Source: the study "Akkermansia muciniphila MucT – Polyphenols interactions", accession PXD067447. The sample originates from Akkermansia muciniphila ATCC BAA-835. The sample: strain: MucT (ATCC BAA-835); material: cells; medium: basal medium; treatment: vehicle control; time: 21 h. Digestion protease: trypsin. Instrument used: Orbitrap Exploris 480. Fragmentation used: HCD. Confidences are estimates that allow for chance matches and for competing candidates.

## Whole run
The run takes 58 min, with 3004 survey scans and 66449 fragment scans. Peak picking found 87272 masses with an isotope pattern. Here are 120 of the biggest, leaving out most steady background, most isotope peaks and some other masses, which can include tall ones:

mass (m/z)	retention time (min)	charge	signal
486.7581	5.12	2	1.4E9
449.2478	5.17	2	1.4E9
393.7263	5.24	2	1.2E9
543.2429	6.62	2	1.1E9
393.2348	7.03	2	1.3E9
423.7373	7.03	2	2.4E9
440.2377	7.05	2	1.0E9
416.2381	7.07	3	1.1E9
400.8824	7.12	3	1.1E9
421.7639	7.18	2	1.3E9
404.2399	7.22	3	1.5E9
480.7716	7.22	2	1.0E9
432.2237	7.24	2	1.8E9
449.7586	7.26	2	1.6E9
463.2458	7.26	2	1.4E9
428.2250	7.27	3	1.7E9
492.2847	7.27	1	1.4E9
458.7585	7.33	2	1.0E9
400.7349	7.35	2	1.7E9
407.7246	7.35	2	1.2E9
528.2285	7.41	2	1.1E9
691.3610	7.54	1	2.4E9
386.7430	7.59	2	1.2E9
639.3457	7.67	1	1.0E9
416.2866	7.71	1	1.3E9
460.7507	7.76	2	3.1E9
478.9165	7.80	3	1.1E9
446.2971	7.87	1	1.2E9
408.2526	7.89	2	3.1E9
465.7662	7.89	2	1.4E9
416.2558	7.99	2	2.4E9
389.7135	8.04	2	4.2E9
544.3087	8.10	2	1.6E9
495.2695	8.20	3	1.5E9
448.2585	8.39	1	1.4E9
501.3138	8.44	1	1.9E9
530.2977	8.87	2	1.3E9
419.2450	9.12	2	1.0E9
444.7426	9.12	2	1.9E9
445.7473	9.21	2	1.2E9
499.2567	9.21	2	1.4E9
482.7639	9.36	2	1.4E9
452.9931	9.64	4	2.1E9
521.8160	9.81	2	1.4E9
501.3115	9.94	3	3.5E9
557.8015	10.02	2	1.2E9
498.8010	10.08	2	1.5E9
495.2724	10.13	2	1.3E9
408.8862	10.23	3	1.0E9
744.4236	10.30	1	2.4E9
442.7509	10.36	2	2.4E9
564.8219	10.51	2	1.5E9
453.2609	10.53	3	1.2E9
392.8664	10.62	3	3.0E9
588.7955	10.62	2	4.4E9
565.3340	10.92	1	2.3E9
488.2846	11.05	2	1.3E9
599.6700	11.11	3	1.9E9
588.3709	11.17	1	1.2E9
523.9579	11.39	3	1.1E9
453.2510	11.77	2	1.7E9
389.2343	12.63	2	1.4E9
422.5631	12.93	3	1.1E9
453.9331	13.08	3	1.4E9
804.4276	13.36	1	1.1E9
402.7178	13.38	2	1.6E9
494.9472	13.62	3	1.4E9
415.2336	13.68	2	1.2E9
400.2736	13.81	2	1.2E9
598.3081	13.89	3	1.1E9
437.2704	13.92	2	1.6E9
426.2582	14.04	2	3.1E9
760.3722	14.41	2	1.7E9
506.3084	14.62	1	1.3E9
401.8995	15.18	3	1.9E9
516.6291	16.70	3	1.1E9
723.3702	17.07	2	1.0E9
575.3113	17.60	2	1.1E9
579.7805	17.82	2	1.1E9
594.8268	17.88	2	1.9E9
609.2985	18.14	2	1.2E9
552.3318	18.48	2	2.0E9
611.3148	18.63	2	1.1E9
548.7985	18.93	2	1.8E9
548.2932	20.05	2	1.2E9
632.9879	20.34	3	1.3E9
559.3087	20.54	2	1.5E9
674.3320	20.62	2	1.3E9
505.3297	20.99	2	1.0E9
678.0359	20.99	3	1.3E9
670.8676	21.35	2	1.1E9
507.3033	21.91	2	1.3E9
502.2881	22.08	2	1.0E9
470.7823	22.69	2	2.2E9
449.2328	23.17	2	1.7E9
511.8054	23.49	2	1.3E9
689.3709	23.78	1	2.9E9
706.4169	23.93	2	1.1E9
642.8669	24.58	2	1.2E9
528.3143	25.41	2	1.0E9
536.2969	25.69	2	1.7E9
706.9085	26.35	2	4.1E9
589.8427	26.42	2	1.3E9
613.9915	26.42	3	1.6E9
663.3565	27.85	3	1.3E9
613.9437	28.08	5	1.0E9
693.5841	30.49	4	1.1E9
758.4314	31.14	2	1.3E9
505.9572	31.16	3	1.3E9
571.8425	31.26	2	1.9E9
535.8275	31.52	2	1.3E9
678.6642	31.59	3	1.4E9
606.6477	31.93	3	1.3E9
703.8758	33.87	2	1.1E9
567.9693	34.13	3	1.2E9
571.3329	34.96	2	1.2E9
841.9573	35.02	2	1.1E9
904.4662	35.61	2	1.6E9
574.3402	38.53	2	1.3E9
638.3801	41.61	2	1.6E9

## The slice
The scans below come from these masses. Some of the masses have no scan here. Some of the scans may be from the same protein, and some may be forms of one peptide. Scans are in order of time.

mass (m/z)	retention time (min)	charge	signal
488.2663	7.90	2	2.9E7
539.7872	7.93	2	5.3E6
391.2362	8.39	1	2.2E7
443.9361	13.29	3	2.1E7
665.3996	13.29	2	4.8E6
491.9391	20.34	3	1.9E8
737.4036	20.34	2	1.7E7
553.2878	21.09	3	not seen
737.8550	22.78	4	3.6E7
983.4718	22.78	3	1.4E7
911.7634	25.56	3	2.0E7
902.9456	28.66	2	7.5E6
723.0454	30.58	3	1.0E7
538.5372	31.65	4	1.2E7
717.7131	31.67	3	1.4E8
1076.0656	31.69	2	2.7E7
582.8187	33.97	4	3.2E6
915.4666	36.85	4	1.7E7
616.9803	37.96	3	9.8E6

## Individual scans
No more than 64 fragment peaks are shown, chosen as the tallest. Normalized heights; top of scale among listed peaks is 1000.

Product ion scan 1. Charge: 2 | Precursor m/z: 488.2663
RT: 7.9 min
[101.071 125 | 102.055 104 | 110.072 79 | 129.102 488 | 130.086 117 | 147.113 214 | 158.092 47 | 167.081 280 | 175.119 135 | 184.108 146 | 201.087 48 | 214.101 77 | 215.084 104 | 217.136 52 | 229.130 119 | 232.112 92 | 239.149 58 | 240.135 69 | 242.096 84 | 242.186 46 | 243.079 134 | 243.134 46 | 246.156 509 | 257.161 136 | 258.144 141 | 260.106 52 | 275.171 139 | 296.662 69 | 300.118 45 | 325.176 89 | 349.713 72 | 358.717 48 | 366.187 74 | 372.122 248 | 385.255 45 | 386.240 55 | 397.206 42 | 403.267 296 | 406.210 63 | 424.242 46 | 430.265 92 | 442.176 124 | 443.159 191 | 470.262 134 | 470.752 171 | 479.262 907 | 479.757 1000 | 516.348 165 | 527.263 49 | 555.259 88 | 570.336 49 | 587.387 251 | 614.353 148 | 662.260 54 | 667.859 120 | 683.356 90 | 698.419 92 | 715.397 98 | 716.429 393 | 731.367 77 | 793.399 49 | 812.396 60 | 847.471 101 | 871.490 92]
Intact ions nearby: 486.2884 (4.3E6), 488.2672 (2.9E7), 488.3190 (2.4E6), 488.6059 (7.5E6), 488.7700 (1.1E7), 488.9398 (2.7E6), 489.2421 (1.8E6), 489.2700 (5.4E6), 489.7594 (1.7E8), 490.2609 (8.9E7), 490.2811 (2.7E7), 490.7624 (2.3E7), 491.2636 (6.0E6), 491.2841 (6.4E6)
Candidates, best first:
1. QMEAIKQK [90%]
Protein: Uncharacterized protein (Amuc_0574, B2UPD4)
Fragment annotation:
m/z 147.113: y1 +K
m/z 275.171: y2 +Q
m/z 403.267: y3 +K
m/z 516.348: y4 +I
m/z 587.387: y5 +A
m/z 716.429: y6 +E
m/z 358.717: y6^2
m/z 847.471: y7 +M
m/z 424.242: y7^2
m/z 260.106: b2 +QM
m/z 129.102: y1-H2O
m/z 130.086: y1-NH3
m/z 257.161: y2-H2O
m/z 258.144: y2-NH3
m/z 385.255: y3-H2O
m/z 386.240: y3-NH3
m/z 698.419: y6-H2O
m/z 349.713: y6-H2O^2
m/z 242.096: b2-H2O
m/z 243.079: b2-NH3
m/z 372.122: b3-NH3
m/z 442.176: b4-H2O
m/z 443.159: b4-NH3
m/z 555.259: b5-H2O
m/z 683.356: b6-H2O
m/z 812.396: b7-NH3
m/z 406.210: b7-H2O^2
m/z 101.071: a1
m/z 232.112: a2
m/z 479.262: precursor-H2O^2
m/z 479.757: precursor-NH3^2
m/z 201.087: EA internal
m/z 242.186: IK internal
m/z 102.055: immonium E
Likely co-fragmented peptide: KPASAHGVTPSPSVK (3+), giving y4 430.265, y6 614.353, y7 715.397, y9 871.490

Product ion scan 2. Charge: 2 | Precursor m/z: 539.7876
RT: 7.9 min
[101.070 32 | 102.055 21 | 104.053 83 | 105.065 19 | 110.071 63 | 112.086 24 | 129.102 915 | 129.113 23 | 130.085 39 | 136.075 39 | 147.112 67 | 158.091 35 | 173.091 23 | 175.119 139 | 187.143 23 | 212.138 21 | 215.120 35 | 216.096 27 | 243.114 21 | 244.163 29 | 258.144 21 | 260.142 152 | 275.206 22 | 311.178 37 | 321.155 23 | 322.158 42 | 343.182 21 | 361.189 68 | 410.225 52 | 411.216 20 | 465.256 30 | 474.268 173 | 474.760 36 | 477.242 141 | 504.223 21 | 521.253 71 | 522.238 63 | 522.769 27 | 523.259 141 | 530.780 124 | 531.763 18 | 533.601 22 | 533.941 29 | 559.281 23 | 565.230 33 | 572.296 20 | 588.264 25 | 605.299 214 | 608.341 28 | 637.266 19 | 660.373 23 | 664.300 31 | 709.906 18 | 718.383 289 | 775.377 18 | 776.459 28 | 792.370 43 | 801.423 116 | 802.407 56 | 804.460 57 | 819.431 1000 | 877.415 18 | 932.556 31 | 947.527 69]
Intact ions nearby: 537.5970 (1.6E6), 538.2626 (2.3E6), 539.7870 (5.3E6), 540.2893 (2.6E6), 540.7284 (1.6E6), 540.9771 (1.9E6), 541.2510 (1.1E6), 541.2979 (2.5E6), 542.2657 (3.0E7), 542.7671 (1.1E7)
Candidates, best first:
1. MKTLQSNTR [99%]
Protein: Uncharacterized protein (Amuc_0574, B2UPD4)
Fragment annotation:
m/z 175.119: y1 +R
m/z 477.242: y4 +SNT
m/z 605.299: y5 +Q
m/z 718.383: y6 +L
m/z 819.431: y7 +T
m/z 947.527: y8 +K
m/z 260.142: b2 +MK
m/z 361.189: b3 +T
m/z 158.091: y1-NH3
m/z 801.423: y7-H2O
m/z 802.407: y7-NH3
m/z 243.114: b2-NH3
m/z 343.182: b3-H2O
m/z 530.780: precursor-H2O^2
m/z 216.096: QS internal
m/z 101.070: immonium Q
m/z 104.053: immonium M
m/z 112.086: immonium R-NH3
m/z 129.113: immonium R

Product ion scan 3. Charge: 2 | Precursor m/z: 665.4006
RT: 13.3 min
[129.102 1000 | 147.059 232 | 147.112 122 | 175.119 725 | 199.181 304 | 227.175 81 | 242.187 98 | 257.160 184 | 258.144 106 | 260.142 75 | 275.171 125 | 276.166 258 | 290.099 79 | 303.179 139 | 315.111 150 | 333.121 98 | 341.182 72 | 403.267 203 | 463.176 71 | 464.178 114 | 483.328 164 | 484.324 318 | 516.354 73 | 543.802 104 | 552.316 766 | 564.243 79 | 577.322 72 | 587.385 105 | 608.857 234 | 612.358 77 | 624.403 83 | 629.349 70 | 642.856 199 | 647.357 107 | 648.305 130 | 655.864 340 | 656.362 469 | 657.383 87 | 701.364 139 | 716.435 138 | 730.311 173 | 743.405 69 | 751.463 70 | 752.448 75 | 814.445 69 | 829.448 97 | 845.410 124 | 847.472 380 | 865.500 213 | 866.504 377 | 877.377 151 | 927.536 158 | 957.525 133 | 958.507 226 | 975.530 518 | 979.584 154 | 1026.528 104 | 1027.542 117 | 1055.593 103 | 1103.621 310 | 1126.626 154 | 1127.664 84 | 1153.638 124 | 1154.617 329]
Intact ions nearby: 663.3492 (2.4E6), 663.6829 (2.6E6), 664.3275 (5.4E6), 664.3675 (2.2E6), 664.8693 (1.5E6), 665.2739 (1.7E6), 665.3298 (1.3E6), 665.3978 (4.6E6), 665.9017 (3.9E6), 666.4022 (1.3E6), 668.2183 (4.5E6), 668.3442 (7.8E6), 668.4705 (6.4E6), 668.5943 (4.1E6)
Compared with scan 1, this peptide measures about 354.27 Da heavier. Recurring here: that scan's y1, y2, y3, y4, y5, y6 and y7.
Candidates, best first:
1. LLKQMEAIKQK [99%]
Protein: Uncharacterized protein (Amuc_0574, B2UPD4)
Fragment annotation:
m/z 147.112: y1 +K
m/z 275.171: y2 +Q
m/z 403.267: y3 +K
m/z 516.354: y4 +I
m/z 587.385: y5 +A
m/z 716.435: y6 +E
m/z 847.472: y7 +M
m/z 975.530: y8 +Q
m/z 1103.621: y9 +K
m/z 552.316: y9^2
m/z 608.857: y10^2 +L
m/z 227.175: b2 +LL
m/z 483.328: b4 +KQ
m/z 743.405: b6 +ME
m/z 814.445: b7 +A
m/z 927.536: b8 +I
m/z 129.102: y1-H2O
m/z 257.160: y2-H2O
m/z 258.144: y2-NH3
m/z 829.448: y7-H2O
m/z 957.525: y8-H2O
m/z 958.507: y8-NH3
m/z 543.802: y9-NH3^2
m/z 199.181: a2

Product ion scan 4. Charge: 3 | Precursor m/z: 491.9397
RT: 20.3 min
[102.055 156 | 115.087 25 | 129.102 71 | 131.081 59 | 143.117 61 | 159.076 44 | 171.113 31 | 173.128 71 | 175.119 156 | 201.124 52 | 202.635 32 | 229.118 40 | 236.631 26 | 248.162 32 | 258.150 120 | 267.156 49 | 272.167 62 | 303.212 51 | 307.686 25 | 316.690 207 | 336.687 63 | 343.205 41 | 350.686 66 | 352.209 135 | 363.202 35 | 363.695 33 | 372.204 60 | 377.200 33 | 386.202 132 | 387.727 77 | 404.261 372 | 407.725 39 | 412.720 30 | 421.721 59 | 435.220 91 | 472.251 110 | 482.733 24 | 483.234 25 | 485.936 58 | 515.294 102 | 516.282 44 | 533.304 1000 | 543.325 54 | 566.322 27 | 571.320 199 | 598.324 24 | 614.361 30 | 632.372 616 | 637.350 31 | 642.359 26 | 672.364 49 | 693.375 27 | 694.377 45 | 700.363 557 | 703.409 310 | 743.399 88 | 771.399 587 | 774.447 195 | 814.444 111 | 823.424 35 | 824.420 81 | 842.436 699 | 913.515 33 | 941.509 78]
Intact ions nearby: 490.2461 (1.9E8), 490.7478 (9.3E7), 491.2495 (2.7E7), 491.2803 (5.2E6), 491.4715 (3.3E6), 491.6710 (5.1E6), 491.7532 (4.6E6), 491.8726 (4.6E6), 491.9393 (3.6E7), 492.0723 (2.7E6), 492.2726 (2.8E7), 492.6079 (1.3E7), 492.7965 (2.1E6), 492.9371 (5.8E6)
Candidates, best first:
1. SIRDVEAAVETKR [99%]
Protein: Uncharacterized protein (Amuc_0574, B2UPD4)
Fragment annotation:
m/z 175.119: y1 +R
m/z 303.212: y2 +K
m/z 404.261: y3 +T
m/z 202.635: y3^2
m/z 533.304: y4 +E
m/z 267.156: y4^2
m/z 632.372: y5 +V
m/z 316.690: y5^2
m/z 703.409: y6 +A
m/z 352.209: y6^2
m/z 774.447: y7 +A
m/z 387.727: y7^2
m/z 637.350: y11^2
m/z 201.124: b2 +SI
m/z 472.251: b4 +RD
m/z 236.631: b4^2
m/z 571.320: b5 +V
m/z 700.363: b6 +E
m/z 350.686: b6^2
m/z 771.399: b7 +A
m/z 386.202: b7^2
m/z 842.436: b8 +A
m/z 421.721: b8^2
m/z 941.509: b9 +V
m/z 515.294: y4-H2O
m/z 516.282: y4-NH3
m/z 258.150: y4-H2O^2
m/z 614.361: y5-H2O
m/z 307.686: y5-H2O^2
m/z 343.205: y6-H2O^2
m/z 377.200: b7-H2O^2
m/z 824.420: b8-H2O
m/z 412.720: b8-H2O^2
m/z 173.128: a2
m/z 543.325: a5
m/z 672.364: a6
m/z 743.399: a7
m/z 814.444: a8
m/z 913.515: a9
m/z 485.936: precursor-H2O^3
m/z 143.117: AV-CO internal
m/z 171.113: AV internal
m/z 229.118: VE internal
m/z 102.055: immonium E

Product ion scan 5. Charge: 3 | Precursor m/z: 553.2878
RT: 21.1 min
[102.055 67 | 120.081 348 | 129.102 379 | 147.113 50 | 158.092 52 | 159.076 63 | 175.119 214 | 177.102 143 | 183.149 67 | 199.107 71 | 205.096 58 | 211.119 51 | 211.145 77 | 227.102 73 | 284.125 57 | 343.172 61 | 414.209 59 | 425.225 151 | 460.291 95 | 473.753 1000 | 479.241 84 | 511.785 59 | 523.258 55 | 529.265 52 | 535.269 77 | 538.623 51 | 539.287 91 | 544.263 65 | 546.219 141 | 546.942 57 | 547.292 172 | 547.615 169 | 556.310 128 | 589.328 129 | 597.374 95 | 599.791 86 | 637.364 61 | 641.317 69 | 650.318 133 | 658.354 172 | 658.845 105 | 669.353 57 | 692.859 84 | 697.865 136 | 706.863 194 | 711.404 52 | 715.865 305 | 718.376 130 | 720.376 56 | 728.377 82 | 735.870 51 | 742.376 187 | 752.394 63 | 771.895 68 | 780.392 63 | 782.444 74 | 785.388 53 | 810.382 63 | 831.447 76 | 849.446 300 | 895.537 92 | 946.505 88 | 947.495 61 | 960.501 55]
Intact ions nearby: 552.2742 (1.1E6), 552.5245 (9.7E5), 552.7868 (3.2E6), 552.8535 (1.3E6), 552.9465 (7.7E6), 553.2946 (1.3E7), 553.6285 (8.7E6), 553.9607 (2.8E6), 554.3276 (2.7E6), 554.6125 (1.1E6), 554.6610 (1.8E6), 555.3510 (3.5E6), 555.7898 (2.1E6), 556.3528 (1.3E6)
Candidates, best first:
1. ARDAQRELEETLAR [90%]
Protein: Uncharacterized protein (Amuc_0574, B2UPD4)
Fragment annotation:
m/z 175.119: y1 +R
m/z 460.291: y4 +TLA
m/z 589.328: y5 +E
m/z 718.376: y6 +E
m/z 831.447: y7 +L
m/z 960.501: y8 +E
m/z 658.354: y11^2 +AQR
m/z 715.865: y12^2 +D
m/z 343.172: b3 +ARD
m/z 414.209: b4 +A
m/z 535.269: b9^2
m/z 599.791: b10^2 +E
m/z 650.318: b11^2 +T
m/z 706.863: b12^2 +L
m/z 742.376: b13^2 +A
m/z 158.092: y1-NH3
m/z 785.388: y13-NH3^2
m/z 211.119: b2-NH3
m/z 810.382: b7-NH3
m/z 641.317: b11-H2O^2
m/z 697.865: b12-H2O^2
m/z 547.292: precursor-H2O^3
m/z 547.615: precursor-NH3^3
m/z 102.055: immonium E
Likely co-fragmented peptide: GTPPDSYVLR (2+), giving b2 159.076, y5 637.364, y6 752.394, y7 849.446, y8 946.505

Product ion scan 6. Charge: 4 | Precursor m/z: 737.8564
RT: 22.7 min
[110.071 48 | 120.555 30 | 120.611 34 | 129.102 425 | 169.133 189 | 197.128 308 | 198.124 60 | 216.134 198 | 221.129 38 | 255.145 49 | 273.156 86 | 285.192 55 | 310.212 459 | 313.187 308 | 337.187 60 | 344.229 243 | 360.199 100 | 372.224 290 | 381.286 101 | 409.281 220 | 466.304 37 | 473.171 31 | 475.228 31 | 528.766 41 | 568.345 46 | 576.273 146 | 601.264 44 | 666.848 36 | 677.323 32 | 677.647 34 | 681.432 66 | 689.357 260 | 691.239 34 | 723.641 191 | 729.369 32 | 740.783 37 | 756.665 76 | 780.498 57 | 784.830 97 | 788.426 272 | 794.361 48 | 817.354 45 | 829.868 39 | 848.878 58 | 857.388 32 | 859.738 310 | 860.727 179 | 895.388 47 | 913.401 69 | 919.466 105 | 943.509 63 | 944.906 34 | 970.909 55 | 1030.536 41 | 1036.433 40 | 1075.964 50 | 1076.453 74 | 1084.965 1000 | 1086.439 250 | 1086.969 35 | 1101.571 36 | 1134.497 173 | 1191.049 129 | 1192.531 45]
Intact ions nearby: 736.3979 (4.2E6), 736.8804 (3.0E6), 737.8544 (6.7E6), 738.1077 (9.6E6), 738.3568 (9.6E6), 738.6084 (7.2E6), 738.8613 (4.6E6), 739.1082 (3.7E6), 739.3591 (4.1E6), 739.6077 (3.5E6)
Candidates, best first: no reliable match

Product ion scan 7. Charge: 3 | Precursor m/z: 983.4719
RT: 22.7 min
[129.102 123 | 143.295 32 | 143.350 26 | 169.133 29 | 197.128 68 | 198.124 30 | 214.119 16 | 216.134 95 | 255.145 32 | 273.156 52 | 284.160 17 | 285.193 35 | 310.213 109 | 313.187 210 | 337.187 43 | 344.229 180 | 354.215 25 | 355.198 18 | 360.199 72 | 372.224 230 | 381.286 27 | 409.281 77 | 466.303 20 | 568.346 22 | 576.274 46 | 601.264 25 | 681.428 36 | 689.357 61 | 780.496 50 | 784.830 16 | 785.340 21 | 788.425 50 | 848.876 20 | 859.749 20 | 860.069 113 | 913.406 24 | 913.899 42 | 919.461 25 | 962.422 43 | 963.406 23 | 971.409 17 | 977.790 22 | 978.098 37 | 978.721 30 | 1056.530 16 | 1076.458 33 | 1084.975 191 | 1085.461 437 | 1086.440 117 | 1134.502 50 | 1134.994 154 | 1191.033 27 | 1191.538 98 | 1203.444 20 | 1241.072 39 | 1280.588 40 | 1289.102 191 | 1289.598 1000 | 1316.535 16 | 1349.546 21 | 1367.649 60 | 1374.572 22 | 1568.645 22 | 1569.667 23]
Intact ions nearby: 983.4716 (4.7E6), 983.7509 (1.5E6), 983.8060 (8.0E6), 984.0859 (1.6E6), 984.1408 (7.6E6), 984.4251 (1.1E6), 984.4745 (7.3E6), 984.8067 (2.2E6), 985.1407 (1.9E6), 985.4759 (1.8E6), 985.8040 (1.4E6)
Candidates, best first: not identified

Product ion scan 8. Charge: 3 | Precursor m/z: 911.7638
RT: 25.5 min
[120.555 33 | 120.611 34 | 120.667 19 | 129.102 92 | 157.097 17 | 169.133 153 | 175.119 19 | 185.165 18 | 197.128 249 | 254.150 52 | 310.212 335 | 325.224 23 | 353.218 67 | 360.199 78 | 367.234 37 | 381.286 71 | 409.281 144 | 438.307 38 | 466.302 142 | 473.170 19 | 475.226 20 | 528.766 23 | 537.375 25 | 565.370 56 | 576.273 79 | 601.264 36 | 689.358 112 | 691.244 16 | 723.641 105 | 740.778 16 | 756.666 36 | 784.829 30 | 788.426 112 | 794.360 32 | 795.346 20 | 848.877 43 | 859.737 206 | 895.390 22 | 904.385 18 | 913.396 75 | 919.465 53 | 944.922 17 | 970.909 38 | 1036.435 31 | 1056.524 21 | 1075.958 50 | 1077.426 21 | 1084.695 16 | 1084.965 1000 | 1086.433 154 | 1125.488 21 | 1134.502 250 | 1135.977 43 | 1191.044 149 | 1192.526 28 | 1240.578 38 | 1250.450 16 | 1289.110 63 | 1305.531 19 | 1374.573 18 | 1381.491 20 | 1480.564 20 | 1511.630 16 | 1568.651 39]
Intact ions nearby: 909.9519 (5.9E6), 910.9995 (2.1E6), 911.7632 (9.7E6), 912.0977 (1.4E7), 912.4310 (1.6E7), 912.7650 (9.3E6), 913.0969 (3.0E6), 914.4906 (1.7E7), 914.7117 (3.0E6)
Candidates, best first: unidentified

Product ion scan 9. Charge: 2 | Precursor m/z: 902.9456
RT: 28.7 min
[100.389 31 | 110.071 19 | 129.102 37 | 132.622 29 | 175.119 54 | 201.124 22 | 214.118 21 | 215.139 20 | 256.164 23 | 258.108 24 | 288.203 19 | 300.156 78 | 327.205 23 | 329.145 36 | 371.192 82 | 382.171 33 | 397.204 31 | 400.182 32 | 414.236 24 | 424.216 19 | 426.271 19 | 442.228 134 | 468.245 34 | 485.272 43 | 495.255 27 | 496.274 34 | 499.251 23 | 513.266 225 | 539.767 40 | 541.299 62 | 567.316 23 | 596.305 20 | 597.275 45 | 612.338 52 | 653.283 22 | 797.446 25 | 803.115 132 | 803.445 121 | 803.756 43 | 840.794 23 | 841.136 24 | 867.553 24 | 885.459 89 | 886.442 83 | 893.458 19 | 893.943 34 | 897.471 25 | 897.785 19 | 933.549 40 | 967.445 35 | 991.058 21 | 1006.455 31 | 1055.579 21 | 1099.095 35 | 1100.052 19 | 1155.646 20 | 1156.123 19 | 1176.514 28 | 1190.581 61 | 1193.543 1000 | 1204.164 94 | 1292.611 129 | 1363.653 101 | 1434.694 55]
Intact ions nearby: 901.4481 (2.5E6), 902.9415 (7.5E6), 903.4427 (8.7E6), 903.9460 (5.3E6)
Candidates, best first:
1. ADLAAAVPENSLGEYER [90%]
Protein: Uncharacterized protein (Amuc_0574, B2UPD4)
Fragment annotation:
m/z 175.119: y1 +R
m/z 653.283: y5
m/z 967.445: y8 +NSL
m/z 1193.543: y10 +PE
m/z 597.275: y10^2
m/z 1292.611: y11 +V
m/z 1363.653: y12 +A
m/z 1434.694: y13 +A
m/z 300.156: b3 +ADL
m/z 371.192: b4 +A
m/z 442.228: b5 +A
m/z 513.266: b6 +A
m/z 612.338: b7 +V
m/z 1176.514: y10-NH3
m/z 424.216: b5-H2O
m/z 495.255: b6-H2O
m/z 414.236: a5
m/z 485.272: a6
m/z 201.124: SL internal
m/z 214.118: AAA internal
m/z 256.164: LAA internal
m/z 327.205: LAAA internal

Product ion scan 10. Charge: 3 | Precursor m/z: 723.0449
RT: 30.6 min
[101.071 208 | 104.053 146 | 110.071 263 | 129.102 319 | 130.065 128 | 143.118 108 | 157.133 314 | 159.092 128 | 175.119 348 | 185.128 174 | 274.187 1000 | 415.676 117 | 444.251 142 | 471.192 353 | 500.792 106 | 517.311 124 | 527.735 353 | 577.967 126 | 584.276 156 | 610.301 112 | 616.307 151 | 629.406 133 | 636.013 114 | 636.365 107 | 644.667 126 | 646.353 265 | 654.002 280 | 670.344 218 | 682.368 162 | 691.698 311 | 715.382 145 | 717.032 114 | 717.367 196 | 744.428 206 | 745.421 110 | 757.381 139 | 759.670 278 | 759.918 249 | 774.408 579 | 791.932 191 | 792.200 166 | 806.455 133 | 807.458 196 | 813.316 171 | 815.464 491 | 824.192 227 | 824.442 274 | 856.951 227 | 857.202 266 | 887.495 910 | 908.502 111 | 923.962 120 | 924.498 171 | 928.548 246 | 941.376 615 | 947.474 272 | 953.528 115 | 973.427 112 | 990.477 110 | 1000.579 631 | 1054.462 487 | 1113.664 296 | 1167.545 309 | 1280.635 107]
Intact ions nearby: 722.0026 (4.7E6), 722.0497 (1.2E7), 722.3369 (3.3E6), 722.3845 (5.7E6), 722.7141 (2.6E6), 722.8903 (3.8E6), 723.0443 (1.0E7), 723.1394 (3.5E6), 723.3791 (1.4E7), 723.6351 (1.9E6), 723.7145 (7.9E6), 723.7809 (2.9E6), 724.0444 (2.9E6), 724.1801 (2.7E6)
Candidates, best first:
1. M[+15.9949]NHADLDQLLILQEKDVR [95%]
2. MNH[+15.9949]ADLDQLLILQEKDVR [5%]
The site of the modification is ambiguous.
Protein: Uncharacterized protein (Amuc_0574, B2UPD4)
Fragment annotation, taking the likeliest candidate:
m/z 175.119: y1 +R
m/z 274.187: y2 +V
m/z 517.311: y4 +KD
m/z 646.353: y5 +E
m/z 774.408: y6 +Q
m/z 887.495: y7 +L
m/z 444.251: y7^2
m/z 1000.579: y8 +I
m/z 500.792: y8^2
m/z 1113.664: y9 +L
m/z 953.528: y16^2
m/z 813.316: b7
m/z 941.376: b8 +Q
m/z 471.192: b8^2
m/z 1054.462: b9 +L
m/z 527.735: b9^2
m/z 1167.545: b10 +L
m/z 584.276: b10^2
m/z 1280.635: b11 +I
m/z 947.474: b16^2
m/z 757.381: y6-NH3
m/z 717.367: precursor-NH3^3
m/z 101.071: immonium Q
m/z 104.053: immonium M
m/z 110.071: immonium H

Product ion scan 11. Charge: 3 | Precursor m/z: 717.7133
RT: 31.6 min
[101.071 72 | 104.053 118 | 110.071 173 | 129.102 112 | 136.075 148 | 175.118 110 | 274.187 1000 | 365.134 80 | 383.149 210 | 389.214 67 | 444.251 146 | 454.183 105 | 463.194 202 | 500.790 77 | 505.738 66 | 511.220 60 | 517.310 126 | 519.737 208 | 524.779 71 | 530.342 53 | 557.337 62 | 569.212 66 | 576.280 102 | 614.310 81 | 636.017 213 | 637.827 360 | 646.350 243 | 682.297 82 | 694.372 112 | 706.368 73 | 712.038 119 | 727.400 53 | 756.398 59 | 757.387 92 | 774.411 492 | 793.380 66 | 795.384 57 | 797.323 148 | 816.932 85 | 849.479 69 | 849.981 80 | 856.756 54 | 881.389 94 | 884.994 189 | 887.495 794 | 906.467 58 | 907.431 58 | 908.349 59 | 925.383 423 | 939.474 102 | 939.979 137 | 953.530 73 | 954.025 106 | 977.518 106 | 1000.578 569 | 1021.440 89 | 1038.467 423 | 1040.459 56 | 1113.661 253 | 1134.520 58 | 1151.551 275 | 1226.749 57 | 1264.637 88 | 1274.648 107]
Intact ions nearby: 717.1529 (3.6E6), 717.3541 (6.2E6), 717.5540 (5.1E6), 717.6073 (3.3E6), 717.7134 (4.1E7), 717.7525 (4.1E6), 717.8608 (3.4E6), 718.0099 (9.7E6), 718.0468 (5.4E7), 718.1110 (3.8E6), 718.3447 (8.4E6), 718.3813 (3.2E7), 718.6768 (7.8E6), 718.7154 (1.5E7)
Against scan 10, this peptide measures about 15.99 Da lighter. The peaks in common include scan 10's y5, y6, y7, y7^2, y8, y8^2, y9 and y16^2. Shifted by that mass, divided by the ion's charge: scan 10's b7 to 797.323, b8 to 925.383, b8^2 to 463.194, b9 to 1038.467, b9^2 to 519.737.
Candidates, best first:
1. MNHADLDQLLILQEKDVR [99%]
Protein: Uncharacterized protein (Amuc_0574, B2UPD4)
Fragment annotation:
m/z 175.118: y1 +R
m/z 274.187: y2 +V
m/z 389.214: y3 +D
m/z 517.310: y4 +K
m/z 646.350: y5 +E
m/z 774.411: y6 +Q
m/z 887.495: y7 +L
m/z 444.251: y7^2
m/z 1000.578: y8 +I
m/z 500.790: y8^2
m/z 1113.661: y9 +L
m/z 557.337: y9^2
m/z 1226.749: y10 +L
m/z 849.479: y14^2
m/z 884.994: y15^2 +A
m/z 953.530: y16^2 +H
m/z 636.017: y16^3
m/z 383.149: b3 +MNH
m/z 454.183: b4 +A
m/z 569.212: b5 +D
m/z 682.297: b6 +L
m/z 797.323: b7 +D
m/z 925.383: b8 +Q
m/z 463.194: b8^2
m/z 1038.467: b9 +L
m/z 519.737: b9^2
m/z 1151.551: b10 +L
m/z 576.280: b10^2
m/z 1264.637: b11 +I
m/z 939.474: b16^2
m/z 756.398: y6-H2O
m/z 757.387: y6-NH3
m/z 908.349: b8-NH3
m/z 1021.440: b9-NH3
m/z 511.220: b9-NH3^2
m/z 1134.520: b10-NH3
m/z 712.038: precursor-NH3^3
m/z 101.071: immonium Q
m/z 104.053: immonium M
m/z 110.071: immonium H
m/z 849.981: y14^2 iso1
m/z 939.979: b16^2 iso1
m/z 954.025: y16^2 iso1

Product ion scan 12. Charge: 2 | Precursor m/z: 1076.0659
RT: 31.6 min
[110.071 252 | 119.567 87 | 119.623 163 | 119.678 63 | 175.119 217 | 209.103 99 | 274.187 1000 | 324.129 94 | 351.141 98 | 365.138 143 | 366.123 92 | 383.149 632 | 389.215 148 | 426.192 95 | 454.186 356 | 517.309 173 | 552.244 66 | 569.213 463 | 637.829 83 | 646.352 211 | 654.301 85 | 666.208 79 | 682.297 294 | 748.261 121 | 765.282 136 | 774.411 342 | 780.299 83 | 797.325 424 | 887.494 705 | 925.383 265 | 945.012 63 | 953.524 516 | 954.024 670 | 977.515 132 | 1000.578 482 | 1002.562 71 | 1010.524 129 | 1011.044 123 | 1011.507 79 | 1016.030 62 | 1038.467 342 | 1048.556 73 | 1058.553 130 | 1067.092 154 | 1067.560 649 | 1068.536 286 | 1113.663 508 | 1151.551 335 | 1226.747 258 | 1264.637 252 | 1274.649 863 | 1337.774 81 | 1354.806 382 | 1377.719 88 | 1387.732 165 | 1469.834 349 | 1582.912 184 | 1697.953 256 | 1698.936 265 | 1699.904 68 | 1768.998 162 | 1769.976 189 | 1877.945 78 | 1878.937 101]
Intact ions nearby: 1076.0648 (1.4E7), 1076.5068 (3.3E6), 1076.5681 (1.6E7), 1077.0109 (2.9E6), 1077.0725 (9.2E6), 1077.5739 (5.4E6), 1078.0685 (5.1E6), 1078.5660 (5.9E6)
Same neutral mass as scan 11, at another charge and at about the same time. Shared peaks include scan 11's y4, y5, y6, y7, y8, y9, y10 and y16^2.
Candidates, best first:
1. MNHADLDQLLILQEKDVR [99%]
Protein: Uncharacterized protein (Amuc_0574, B2UPD4)
Fragment annotation:
m/z 175.119: y1 +R
m/z 274.187: y2 +V
m/z 389.215: y3 +D
m/z 517.309: y4 +K
m/z 646.352: y5 +E
m/z 774.411: y6 +Q
m/z 887.494: y7 +L
m/z 1000.578: y8 +I
m/z 1113.663: y9 +L
m/z 1226.747: y10 +L
m/z 1354.806: y11 +Q
m/z 1469.834: y12 +D
m/z 1582.912: y13 +L
m/z 1697.953: y14 +D
m/z 953.524: y16^2 +HA
m/z 383.149: b3 +MNH
m/z 454.186: b4 +A
m/z 569.213: b5 +D
m/z 682.297: b6 +L
m/z 797.325: b7 +D
m/z 925.383: b8 +Q
m/z 1038.467: b9 +L
m/z 1151.551: b10 +L
m/z 1264.637: b11 +I
m/z 1377.719: b12 +L
m/z 1877.945: b16
m/z 1337.774: y11-NH3
m/z 945.012: y16-NH3^2
m/z 365.138: b3-H2O
m/z 366.123: b3-NH3
m/z 780.299: b7-NH3
m/z 426.192: a4
m/z 654.301: a6
m/z 1067.560: precursor-NH3^2
m/z 209.103: HA internal
m/z 324.129: HAD internal
m/z 110.071: immonium H
m/z 954.024: y16^2 iso1
m/z 1878.937: b16 iso1

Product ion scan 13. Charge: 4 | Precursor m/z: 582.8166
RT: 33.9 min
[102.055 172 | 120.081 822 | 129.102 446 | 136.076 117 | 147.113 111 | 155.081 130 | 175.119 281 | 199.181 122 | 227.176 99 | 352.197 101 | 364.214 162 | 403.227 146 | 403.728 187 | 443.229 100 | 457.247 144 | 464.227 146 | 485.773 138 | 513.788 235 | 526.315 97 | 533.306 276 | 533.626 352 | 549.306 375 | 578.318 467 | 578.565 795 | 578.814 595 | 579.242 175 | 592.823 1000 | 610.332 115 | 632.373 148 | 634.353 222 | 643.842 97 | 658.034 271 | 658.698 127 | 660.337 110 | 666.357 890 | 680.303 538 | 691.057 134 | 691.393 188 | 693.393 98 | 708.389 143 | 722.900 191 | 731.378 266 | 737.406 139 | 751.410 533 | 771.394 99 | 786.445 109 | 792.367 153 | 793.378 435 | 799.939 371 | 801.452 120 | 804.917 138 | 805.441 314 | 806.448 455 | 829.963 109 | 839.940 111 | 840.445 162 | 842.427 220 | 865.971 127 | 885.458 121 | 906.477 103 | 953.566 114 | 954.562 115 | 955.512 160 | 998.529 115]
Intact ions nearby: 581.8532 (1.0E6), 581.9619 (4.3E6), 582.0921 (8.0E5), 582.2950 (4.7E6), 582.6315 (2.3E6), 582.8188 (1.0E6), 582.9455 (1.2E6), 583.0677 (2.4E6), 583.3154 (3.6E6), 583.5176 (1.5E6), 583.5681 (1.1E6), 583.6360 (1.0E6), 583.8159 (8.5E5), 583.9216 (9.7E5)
Relative to scan 4, this peptide measures about 854.44 Da heavier. The peaks in common include scan 4's y1, y4 and y5.
Candidates, best first:
1. QEVAGIEKSIRDVEAAVETKR [90%]
Protein: Uncharacterized protein (Amuc_0574, B2UPD4)
Fragment annotation:
m/z 175.119: y1 +R
m/z 533.306: y4 +ETK
m/z 632.373: y5 +V
m/z 737.406: y13^2
m/z 801.452: y14^2 +K
m/z 865.971: y15^2 +E
m/z 634.353: y17^3 +GI
m/z 658.034: y18^3 +A
m/z 691.057: y19^3 +V
m/z 804.917: b15-NH3^2
m/z 839.940: b16-H2O^2
m/z 578.318: precursor-H2O^4
m/z 578.565: precursor-NH3^4
m/z 102.055: immonium E
m/z 578.814: precursor-NH3^4 iso1
m/z 691.393: y19^3 iso1
m/z 840.445: b16-H2O^2 iso1

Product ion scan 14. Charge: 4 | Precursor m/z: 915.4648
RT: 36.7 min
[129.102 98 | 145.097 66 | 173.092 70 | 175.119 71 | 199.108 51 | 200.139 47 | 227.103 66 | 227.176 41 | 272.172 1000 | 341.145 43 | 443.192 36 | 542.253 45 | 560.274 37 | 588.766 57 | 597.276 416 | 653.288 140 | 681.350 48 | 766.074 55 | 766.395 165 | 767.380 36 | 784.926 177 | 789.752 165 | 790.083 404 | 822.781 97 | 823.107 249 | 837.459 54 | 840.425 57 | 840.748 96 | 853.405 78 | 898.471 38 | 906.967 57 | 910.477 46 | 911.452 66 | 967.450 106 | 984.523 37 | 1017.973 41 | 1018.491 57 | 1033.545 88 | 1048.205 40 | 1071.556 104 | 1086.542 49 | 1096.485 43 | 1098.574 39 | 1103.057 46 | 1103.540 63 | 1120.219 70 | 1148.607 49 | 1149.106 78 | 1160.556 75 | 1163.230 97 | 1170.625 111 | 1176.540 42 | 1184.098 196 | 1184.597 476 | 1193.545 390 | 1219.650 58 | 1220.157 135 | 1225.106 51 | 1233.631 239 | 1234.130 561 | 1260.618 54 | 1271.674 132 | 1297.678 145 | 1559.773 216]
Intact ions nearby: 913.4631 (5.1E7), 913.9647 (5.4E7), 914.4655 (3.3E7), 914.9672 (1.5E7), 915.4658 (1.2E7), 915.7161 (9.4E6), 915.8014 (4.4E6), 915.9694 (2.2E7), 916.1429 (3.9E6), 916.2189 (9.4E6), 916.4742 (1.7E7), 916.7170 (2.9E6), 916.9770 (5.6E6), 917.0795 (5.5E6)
Relative to scan 9, this peptide measures about 1853.95 Da heavier. Recurring here: scan 9's y1, y5, y8, y10 and y10^2.
Candidates, best first:
1. TAETDKELLNRLNAERADLAAAVPENSLGEYER [90%]
Protein: Uncharacterized protein (Amuc_0574, B2UPD4)
Fragment annotation:
m/z 175.119: y1 +R
m/z 653.288: y5
m/z 853.405: y7 +SL
m/z 967.450: y8 +N
m/z 1096.485: y9 +E
m/z 1193.545: y10 +P
m/z 597.276: y10^2
m/z 173.092: b2 +TA
m/z 1271.674: b11
m/z 1148.607: b21^2
m/z 766.074: b21^3
m/z 1184.098: b22^2 +A
m/z 789.752: b22^3
m/z 1233.631: b23^2 +V
m/z 822.781: b23^3
m/z 1176.540: y10-NH3
m/z 588.766: y10-NH3^2
m/z 145.097: a2
m/z 341.145: PEN internal
m/z 790.083: b22^3 iso1
m/z 1149.106: b21^2 iso1
m/z 1184.597: b22^2 iso1
m/z 1234.130: b23^2 iso1
Likely co-fragmented peptide: FDPTVTVSFHLTVDPR (2+), giving y2 272.172, b5 560.274, y7 837.459, y8 984.523, y9 1071.556, y10 1170.625, b14 1559.773

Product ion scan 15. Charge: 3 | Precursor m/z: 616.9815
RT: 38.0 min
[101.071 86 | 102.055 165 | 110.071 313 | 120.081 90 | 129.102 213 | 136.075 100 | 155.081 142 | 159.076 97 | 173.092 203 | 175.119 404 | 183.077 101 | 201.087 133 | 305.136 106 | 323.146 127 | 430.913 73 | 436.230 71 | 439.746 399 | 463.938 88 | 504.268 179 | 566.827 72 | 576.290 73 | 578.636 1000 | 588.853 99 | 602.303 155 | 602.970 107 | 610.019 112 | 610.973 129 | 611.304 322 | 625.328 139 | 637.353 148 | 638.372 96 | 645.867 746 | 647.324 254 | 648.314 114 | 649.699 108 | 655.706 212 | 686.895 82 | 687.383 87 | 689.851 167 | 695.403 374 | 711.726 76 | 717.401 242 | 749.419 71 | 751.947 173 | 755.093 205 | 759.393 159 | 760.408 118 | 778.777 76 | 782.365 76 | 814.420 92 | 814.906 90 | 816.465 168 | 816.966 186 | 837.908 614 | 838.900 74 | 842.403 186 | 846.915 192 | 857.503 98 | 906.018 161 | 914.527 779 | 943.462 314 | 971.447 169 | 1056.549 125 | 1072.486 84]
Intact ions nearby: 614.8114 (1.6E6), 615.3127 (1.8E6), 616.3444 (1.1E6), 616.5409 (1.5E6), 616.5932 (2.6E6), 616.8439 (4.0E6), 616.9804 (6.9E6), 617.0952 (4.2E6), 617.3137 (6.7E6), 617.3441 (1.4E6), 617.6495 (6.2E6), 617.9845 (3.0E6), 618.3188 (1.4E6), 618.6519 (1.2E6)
Candidates, best first:
1. DAQRELEETLARFDR [90%]
Protein: Uncharacterized protein (Amuc_0574, B2UPD4)
Fragment annotation:
m/z 175.119: y1 +R
m/z 439.746: y7^2
m/z 504.268: y8^2 +E
m/z 625.328: y10^2 +LE
m/z 689.851: y11^2 +E
m/z 578.636: y14^3 +AQR
m/z 842.403: b7
m/z 971.447: b8 +E
m/z 1072.486: b9 +T
m/z 837.908: b14^2
m/z 576.290: y4-NH3
m/z 647.324: y5-NH3
m/z 760.408: y6-NH3
m/z 759.393: y12-NH3^2
m/z 159.076: a2
m/z 610.973: precursor-H2O^3
m/z 611.304: precursor-NH3^3
m/z 101.071: immonium Q
m/z 102.055: immonium E
m/z 120.081: immonium F

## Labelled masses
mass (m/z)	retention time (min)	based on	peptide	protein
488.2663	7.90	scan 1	QMEAIKQK	Uncharacterized protein (B2UPD4)
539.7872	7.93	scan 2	MKTLQSNTR	Uncharacterized protein (B2UPD4)
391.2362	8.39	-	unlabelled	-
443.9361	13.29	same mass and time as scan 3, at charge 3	LLKQMEAIKQK	Uncharacterized protein (B2UPD4)
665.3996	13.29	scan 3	LLKQMEAIKQK	Uncharacterized protein (B2UPD4)
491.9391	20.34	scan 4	SIRDVEAAVETKR	Uncharacterized protein (B2UPD4)
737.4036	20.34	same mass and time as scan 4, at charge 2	SIRDVEAAVETKR	Uncharacterized protein (B2UPD4)
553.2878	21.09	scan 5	ARDAQRELEETLAR	Uncharacterized protein (B2UPD4)
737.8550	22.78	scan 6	unlabelled	-
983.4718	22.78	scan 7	unlabelled	-
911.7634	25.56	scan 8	unlabelled	-
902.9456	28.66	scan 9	ADLAAAVPENSLGEYER	Uncharacterized protein (B2UPD4)
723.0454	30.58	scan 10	M[+15.9949]NHADLDQLLILQEKDVR (site uncertain)	Uncharacterized protein (B2UPD4)
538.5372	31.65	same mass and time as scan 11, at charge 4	MNHADLDQLLILQEKDVR	Uncharacterized protein (B2UPD4)
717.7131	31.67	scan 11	MNHADLDQLLILQEKDVR	Uncharacterized protein (B2UPD4)
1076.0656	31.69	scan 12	MNHADLDQLLILQEKDVR	Uncharacterized protein (B2UPD4)
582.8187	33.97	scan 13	QEVAGIEKSIRDVEAAVETKR	Uncharacterized protein (B2UPD4)
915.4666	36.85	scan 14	TAETDKELLNRLNAERADLAAAVPENSLGEYER	Uncharacterized protein (B2UPD4)
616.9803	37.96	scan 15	DAQRELEETLARFDR	Uncharacterized protein (B2UPD4)

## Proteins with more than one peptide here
- Scans 1, 2, 3, 4, 5, 9, 10, 11, 12, 13, 14 and 15: 10 peptides of Uncharacterized protein (Amuc_0574, B2UPD4). These scans cover residues 7-24, 42-52, 58-78, 84-92 and 139-188 of its 239 residues.